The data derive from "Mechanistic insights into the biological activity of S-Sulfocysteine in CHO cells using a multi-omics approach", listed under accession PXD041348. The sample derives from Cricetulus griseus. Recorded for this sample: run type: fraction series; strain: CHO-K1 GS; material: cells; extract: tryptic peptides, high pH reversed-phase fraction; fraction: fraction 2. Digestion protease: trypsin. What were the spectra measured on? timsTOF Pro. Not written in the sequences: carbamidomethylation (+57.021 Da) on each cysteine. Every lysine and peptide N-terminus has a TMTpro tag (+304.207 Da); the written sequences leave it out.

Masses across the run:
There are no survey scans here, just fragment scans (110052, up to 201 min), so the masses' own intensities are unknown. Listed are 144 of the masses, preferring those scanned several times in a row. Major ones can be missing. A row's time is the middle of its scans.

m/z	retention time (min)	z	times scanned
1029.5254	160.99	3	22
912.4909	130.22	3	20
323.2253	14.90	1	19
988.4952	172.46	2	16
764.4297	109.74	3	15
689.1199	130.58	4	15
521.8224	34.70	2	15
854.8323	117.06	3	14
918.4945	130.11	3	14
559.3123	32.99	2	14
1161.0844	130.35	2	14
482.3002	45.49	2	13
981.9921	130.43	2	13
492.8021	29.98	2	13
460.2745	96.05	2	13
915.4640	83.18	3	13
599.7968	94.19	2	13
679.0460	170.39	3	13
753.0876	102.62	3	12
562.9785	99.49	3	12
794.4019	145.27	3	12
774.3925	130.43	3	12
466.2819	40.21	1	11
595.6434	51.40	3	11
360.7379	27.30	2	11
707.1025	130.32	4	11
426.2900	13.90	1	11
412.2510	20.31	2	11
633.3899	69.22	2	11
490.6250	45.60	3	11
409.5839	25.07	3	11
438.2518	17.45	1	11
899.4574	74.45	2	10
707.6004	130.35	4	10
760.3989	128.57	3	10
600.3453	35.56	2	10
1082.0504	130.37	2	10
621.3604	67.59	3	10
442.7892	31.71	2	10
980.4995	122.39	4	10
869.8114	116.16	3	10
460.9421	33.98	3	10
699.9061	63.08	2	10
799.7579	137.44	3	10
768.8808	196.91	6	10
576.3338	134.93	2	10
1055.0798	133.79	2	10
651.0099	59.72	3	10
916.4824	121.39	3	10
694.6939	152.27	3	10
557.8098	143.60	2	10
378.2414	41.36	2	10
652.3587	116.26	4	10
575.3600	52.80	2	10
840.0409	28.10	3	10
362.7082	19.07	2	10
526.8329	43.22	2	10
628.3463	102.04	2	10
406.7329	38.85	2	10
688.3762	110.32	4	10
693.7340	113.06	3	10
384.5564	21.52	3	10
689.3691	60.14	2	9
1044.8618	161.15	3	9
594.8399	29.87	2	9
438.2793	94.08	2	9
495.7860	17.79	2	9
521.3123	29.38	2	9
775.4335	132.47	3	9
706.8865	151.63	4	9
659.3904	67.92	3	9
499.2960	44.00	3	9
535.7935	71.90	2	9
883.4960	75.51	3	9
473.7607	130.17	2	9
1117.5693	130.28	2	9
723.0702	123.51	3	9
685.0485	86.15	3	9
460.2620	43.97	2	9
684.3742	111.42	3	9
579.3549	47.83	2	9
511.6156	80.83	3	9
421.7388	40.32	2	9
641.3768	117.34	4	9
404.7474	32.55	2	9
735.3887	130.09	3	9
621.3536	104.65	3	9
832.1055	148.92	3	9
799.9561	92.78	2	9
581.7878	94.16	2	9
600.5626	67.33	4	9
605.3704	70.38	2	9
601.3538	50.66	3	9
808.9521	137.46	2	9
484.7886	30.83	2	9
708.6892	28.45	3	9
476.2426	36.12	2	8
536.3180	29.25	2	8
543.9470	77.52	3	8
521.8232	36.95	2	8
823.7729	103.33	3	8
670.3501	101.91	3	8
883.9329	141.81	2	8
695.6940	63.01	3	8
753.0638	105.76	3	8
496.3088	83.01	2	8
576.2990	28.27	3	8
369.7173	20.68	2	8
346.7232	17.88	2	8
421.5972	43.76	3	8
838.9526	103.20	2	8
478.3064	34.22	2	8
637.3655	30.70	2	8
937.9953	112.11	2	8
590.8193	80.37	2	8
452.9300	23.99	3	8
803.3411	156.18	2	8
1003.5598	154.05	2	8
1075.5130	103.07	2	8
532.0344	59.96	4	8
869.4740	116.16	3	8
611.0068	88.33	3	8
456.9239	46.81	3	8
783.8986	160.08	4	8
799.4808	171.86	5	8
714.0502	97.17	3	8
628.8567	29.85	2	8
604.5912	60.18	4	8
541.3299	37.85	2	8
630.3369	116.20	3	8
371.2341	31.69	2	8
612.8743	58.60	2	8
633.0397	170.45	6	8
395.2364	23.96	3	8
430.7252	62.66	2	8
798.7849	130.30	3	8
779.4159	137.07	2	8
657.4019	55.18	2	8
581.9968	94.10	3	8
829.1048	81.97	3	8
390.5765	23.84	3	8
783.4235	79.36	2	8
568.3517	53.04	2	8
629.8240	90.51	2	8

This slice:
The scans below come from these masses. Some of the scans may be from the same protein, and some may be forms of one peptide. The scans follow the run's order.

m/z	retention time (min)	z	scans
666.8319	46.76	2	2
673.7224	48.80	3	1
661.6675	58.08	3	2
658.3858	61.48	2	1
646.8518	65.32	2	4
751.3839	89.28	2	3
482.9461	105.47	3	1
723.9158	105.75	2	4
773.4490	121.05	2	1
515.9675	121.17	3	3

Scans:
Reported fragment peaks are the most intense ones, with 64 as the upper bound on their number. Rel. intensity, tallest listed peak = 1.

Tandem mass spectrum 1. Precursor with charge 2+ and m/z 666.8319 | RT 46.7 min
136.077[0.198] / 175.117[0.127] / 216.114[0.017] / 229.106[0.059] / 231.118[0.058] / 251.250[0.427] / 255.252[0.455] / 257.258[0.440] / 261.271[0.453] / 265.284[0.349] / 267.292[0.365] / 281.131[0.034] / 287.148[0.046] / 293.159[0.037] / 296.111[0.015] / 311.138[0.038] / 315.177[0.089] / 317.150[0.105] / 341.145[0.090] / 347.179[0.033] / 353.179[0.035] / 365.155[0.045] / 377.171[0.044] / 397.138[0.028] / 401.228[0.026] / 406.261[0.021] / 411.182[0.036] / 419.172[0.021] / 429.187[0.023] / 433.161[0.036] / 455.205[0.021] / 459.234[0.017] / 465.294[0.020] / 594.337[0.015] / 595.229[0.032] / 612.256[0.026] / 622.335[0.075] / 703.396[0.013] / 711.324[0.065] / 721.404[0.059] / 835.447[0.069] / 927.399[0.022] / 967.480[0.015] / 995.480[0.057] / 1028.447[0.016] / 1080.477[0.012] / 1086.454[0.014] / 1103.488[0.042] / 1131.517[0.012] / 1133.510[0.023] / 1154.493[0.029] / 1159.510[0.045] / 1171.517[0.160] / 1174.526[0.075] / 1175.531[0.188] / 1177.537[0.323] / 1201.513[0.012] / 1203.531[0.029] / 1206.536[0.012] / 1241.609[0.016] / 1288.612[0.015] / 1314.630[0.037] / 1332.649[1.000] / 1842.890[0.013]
Best hit: TSEVNCYR
Confidence: 90%
Alternatives: -
Ions assigned: 1332.649 is precursor | 136.077 is immonium Y | 175.117 is y1 | 622.335 is b3 | 835.447 is b5 | 711.324 is y5 | 721.404 is b4 | 995.480 is b6 | 595.229 is y4-17 | 612.256 is y4 | 927.399 is y7 | 406.261 is b1 | 465.294 is a2 | 594.337 is a3 | 967.480 is a6 | 703.396 is b4-18

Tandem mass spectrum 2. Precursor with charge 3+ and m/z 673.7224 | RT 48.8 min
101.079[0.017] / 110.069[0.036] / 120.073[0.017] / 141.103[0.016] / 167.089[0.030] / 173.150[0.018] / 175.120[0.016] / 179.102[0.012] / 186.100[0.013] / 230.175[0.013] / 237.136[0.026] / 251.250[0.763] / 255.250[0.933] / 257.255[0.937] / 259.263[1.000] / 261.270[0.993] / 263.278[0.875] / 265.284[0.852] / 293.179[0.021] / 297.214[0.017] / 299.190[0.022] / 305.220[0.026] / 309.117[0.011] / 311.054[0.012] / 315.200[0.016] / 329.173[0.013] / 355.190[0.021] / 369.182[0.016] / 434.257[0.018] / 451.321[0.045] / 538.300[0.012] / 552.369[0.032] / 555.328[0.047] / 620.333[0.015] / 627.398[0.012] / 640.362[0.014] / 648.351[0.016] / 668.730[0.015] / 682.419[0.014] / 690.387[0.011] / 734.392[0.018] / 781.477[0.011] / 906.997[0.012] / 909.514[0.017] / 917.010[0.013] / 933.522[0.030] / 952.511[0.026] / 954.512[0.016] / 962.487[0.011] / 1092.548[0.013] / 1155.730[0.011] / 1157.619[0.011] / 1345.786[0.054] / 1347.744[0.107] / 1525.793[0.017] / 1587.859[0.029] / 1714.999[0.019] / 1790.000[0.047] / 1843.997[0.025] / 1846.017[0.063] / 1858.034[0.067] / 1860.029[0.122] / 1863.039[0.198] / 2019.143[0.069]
Best hit: EKQDETQTK
Confidence: 90%
Alternatives: -
Ions assigned: 555.328 is b4^2 | 451.321 is y1 | 552.369 is y2 | 434.257 is b1 | 781.477 is y4

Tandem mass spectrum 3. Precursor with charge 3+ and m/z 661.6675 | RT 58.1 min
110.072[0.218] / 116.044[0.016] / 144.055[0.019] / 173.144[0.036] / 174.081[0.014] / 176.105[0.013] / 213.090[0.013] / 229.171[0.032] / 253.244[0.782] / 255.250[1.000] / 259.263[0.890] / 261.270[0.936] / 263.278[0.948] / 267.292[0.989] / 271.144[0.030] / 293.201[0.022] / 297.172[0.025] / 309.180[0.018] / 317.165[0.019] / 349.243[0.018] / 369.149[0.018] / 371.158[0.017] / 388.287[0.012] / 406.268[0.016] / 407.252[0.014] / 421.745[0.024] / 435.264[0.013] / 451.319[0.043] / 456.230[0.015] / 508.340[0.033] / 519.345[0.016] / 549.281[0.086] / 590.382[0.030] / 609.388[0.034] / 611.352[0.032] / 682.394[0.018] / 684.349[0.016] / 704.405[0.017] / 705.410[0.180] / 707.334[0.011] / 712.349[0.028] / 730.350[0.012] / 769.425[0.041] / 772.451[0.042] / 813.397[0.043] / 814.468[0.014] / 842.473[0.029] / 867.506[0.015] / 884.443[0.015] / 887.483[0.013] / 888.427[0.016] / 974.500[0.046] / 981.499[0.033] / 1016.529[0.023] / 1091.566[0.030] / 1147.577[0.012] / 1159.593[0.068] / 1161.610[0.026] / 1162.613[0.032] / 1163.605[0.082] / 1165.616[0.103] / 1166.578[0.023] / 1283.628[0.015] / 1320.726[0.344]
Best hit: TIADHCPDSACK
Confidence: 90%
Alternatives: -
Ions assigned: 110.072 is immonium H | 705.410 is b4 | 451.319 is y1 | 769.425 is y4 | 981.499 is y6 | 611.352 is y2 | 590.382 is b3 | 842.473 is b5 | 421.745 is b5^2 | 682.394 is y3 | 519.345 is b2 | 406.268 is b1 | 884.443 is y5

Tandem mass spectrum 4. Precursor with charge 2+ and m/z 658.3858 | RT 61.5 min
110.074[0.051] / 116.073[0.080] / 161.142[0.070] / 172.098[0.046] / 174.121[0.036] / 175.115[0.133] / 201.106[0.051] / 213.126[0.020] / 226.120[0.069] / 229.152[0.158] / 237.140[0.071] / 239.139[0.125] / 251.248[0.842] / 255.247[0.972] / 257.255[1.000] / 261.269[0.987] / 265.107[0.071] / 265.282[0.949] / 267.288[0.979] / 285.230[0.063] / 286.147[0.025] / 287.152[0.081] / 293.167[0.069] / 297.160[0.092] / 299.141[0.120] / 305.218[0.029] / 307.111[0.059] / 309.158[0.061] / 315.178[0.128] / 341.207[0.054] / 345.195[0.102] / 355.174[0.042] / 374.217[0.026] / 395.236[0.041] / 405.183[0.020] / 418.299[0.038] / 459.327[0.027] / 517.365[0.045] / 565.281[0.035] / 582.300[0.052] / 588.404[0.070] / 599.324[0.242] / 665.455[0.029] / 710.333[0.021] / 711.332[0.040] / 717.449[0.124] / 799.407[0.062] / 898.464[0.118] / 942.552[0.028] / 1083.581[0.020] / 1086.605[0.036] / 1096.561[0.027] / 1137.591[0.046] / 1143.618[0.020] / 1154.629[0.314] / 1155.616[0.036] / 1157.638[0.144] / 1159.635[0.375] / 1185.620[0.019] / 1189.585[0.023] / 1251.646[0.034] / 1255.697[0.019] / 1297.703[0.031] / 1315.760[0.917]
Best hit: IVAEPQAQR
Confidence: 90%
Alternatives: -
Ions assigned: 1315.760 is precursor | 599.324 is y5 | 717.449 is b4 | 898.464 is y8 | 588.404 is b3 | 799.407 is y7 | 582.300 is y5-17 | 517.365 is b2 | 711.332 is y6-17 | 418.299 is b1 | 942.552 is b6 | 374.217 is y3 | 286.147 is y2-17

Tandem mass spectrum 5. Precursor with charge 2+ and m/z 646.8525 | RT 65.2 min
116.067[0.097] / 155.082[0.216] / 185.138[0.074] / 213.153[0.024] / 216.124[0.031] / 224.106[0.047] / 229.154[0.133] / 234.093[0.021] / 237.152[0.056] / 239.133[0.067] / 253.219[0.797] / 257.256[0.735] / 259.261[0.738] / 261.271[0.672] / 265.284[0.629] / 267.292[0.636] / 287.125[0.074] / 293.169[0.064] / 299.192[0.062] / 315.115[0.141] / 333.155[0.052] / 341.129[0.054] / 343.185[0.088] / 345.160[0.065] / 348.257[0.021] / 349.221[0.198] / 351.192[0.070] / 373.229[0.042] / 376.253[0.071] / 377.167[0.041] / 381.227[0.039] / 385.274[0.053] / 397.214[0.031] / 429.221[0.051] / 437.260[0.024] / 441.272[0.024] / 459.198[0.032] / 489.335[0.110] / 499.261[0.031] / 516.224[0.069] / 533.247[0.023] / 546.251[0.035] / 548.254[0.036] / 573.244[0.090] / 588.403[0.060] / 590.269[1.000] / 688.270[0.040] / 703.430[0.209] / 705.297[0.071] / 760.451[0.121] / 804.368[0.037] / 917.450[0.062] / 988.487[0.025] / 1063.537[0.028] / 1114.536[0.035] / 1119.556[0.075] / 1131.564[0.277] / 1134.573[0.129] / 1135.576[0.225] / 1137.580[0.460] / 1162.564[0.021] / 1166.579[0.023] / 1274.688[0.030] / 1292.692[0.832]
Best hit: ALVDGPCTR
Confidence: 99%
Alternatives: -
Ions assigned: 590.269 is y5 | 1292.692 is precursor | 703.430 is b4 | 760.451 is b5 | 489.335 is b2 | 573.244 is y5-17 | 287.125 is y5-17^2 | 376.253 is b1 | 705.297 is y6 | 516.224 is y4-17 | 917.450 is y8 | 588.403 is b3 | 688.270 is y6-17 | 804.368 is y7 | 533.247 is y4 | 348.257 is a1

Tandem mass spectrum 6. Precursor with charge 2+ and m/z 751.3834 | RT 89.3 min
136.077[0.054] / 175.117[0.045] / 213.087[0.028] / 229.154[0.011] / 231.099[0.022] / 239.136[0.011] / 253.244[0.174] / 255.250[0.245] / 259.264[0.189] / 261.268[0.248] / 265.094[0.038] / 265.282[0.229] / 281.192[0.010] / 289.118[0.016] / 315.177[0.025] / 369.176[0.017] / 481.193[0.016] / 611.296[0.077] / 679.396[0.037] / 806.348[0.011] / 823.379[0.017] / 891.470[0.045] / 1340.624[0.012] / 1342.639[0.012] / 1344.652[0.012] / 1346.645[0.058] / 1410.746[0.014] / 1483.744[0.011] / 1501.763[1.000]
Best hit: SSSLPDICYR
Confidence: 75%
Alternatives: -
Ions assigned: 1501.763 is precursor | 611.296 is y4 | 136.077 is immonium Y | 175.117 is y1 | 891.470 is b6 | 679.396 is b4 | 823.379 is y6 | 481.193 is y3-17 | 806.348 is y6-17

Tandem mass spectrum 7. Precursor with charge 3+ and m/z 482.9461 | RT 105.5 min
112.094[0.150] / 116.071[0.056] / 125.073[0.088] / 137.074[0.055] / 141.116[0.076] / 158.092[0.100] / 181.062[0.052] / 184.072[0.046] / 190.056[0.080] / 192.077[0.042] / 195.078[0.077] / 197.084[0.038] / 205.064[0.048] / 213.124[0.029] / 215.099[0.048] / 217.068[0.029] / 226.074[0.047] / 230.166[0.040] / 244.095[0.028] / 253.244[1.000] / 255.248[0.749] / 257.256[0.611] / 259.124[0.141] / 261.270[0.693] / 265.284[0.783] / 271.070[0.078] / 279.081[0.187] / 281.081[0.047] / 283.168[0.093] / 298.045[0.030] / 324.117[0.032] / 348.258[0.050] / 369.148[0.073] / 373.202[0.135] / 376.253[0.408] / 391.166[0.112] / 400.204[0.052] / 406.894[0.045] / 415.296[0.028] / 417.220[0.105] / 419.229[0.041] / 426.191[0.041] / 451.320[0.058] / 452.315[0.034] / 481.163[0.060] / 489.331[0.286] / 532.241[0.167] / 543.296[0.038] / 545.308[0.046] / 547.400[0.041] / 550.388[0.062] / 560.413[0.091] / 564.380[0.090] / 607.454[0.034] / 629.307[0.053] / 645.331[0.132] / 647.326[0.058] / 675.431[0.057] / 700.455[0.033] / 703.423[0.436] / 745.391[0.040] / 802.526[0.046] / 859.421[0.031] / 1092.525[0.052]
Best hit: AIVDVIDQNR
Confidence: 99%
Alternatives: -
Ions assigned: 703.423 is b4 | 376.253 is b1 | 489.331 is b2 | 532.241 is y4 | 645.331 is y5 | 417.220 is y3 | 158.092 is y1-17 | 560.413 is a3 | 675.431 is a4 | 348.258 is a1 | 859.421 is y7

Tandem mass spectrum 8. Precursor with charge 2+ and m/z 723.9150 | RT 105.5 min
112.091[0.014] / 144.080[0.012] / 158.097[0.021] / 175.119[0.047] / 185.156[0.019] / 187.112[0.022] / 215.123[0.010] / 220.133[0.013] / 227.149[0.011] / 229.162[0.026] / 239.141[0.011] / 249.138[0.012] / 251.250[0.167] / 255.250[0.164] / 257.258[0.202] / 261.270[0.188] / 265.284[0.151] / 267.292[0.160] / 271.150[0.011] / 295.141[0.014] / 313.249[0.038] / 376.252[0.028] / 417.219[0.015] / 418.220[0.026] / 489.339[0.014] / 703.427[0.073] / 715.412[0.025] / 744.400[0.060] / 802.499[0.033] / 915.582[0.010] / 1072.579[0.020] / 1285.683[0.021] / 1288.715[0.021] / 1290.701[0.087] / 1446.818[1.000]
The same neutral mass as scan 7, in a different charge state and at about the same time. Recurring here: scan 7's b1, b2, b4 and y3.
Best hit: AIVDVIDQNR
Confidence: 90%
Alternatives: -
Ions assigned: 1446.818 is precursor | 703.427 is b4 | 744.400 is y6 | 175.119 is y1 | 802.499 is b5 | 376.252 is b1 | 417.219 is y3 | 489.339 is b2 | 271.150 is y2-18 | 915.582 is b6

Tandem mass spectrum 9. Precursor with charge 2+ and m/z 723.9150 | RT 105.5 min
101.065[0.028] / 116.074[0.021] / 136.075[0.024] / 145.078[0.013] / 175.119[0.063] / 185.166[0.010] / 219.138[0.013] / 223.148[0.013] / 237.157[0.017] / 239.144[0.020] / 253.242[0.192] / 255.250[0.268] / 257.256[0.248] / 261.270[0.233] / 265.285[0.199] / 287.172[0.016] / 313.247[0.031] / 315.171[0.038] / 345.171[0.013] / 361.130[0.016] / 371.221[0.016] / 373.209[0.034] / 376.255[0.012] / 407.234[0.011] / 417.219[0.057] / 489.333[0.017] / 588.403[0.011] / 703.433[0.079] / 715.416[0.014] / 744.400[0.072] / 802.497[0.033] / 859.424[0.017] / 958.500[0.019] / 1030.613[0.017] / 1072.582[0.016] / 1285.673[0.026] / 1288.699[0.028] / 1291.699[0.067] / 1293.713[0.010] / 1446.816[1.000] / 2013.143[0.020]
Same precursor as scan 8 and at about the same time. The peaks in common include that scan's b1, b2, b4, b5, y1, y3 and y6.
Best hit: AIVDVIDQNR
Confidence: 90%
Alternatives: -
Ions assigned: 1446.816 is precursor | 703.433 is b4 | 744.400 is y6 | 175.119 is y1 | 417.219 is y3 | 802.497 is b5 | 958.500 is y8 | 859.424 is y7 | 1030.613 is b7 | 489.333 is b2 | 715.416 is precursor-17^2 | 376.255 is b1 | 588.403 is b3

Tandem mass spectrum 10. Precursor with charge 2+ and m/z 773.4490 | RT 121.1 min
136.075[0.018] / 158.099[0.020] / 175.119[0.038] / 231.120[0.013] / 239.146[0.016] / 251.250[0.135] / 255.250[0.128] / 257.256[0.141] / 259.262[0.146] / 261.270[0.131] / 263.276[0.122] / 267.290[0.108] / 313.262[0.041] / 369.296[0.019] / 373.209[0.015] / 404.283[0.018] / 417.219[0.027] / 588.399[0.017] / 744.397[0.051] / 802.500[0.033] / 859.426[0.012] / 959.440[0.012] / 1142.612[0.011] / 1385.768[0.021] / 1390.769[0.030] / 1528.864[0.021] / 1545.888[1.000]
Against scan 7, this peptide measures about 99.07 Da heavier. The peaks in common include that scan's y3 and y7. Moved by the same mass: that scan's b2 to 588.399 (b3 here), b4 to 802.500 (b5 here), y5 to 744.397 (y6 here).
Best hit: VAIVDVIDQNR
Confidence: 90%
Alternatives: -
Ions assigned: 1545.888 is precursor | 744.397 is y6 | 175.119 is y1 | 802.500 is b5 | 417.219 is y3 | 404.283 is b1 | 588.399 is b3 | 859.426 is y7 | 1142.612 is y10

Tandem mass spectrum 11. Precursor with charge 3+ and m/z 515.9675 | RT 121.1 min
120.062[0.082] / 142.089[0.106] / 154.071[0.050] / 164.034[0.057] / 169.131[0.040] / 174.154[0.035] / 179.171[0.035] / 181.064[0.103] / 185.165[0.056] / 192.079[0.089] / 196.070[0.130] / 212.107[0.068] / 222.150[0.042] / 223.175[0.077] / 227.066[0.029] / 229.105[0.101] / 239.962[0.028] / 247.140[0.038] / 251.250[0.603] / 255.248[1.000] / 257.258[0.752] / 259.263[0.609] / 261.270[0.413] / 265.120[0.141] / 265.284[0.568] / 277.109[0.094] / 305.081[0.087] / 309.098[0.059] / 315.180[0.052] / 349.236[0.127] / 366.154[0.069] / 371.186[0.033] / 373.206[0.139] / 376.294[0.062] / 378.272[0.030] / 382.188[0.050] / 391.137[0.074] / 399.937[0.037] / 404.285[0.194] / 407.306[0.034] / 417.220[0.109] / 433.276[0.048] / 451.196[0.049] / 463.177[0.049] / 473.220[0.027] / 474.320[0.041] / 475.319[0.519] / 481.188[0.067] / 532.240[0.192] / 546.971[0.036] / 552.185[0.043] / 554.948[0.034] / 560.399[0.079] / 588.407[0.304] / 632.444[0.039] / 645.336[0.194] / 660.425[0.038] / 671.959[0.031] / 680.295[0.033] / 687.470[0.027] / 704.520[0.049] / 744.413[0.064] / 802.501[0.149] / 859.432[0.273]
The same neutral mass as scan 10, in a different charge state and at about the same time. Shared peaks include scan 10's b1, b3, b5, y3, y6 and y7.
Best hit: VAIVDVIDQNR
Confidence: 99%
Alternatives: -
Ions assigned: 475.319 is b2 | 588.407 is b3 | 859.432 is y7 | 404.285 is b1 | 645.336 is y5 | 532.240 is y4 | 802.501 is b5 | 417.220 is y3 | 560.399 is a3 | 744.413 is y6 | 376.294 is a1 | 687.470 is b4

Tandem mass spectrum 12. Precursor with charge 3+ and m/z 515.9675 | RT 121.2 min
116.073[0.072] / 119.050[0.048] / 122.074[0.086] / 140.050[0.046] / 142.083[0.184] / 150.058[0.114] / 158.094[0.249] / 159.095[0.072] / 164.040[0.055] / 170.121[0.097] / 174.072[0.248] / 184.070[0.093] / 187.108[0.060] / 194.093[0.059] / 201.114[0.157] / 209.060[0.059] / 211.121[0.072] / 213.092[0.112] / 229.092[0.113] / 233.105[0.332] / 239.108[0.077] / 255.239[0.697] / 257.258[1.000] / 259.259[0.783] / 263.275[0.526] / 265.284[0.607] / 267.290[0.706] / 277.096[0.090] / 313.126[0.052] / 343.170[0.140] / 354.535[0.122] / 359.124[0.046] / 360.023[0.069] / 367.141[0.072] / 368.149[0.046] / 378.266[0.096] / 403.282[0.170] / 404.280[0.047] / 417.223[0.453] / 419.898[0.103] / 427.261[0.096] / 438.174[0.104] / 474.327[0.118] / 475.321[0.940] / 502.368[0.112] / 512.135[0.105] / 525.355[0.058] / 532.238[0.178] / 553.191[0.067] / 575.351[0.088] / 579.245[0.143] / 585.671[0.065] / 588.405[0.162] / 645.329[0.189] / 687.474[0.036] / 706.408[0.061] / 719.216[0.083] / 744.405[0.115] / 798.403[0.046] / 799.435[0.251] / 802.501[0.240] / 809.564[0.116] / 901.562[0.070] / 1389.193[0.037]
Same precursor as scan 11 and at about the same time. The peaks in common include scan 11's b2, b3, b4, b5, y3, y4, y5 and y6.
Best hit: VAIVDVIDQNR
Confidence: 99%
Alternatives: -
Ions assigned: 475.321 is b2 | 417.223 is y3 | 158.094 is y1-17 | 802.501 is b5 | 645.329 is y5 | 532.238 is y4 | 588.405 is b3 | 744.405 is y6 | 901.562 is b6 | 404.280 is b1 | 687.474 is b4

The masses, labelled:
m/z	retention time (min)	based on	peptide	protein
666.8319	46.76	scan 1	TSEVNCYR	Cellular nucleic acid-binding protein isoform 1 (A0A061HTF4)
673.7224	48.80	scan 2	EKQDETQTK	Ctnna1
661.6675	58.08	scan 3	TIADHCPDSACK	Ctnna1
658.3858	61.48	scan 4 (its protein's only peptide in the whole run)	IVAEPQAQR	Larp4b (rests on one peptide)
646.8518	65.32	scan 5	ALVDGPCTR	Rpl14
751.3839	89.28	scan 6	SSSLPDICYR (uncertain)	Cellular nucleic acid-binding protein isoform 1 (A0A061HTF4), if the peptide is right
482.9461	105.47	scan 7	AIVDVIDQNR	Rpl14
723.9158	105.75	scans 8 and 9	AIVDVIDQNR	Rpl14
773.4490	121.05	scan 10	VAIVDVIDQNR	Rpl14
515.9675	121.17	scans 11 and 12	VAIVDVIDQNR	Rpl14

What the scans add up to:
- Scans 2 and 3: 2 peptides of Catenin alpha-1 (Ctnna1, G3HEY9). These scans cover residues 762-773 and 873-881 of its 906 residues.
- Scans 5, 7, 8, 9, 10, 11 and 12: 3 peptides of Large ribosomal subunit protein eL14 (Rpl14, A0A8C2L675). These scans cover residues 25-44 of its 213 residues.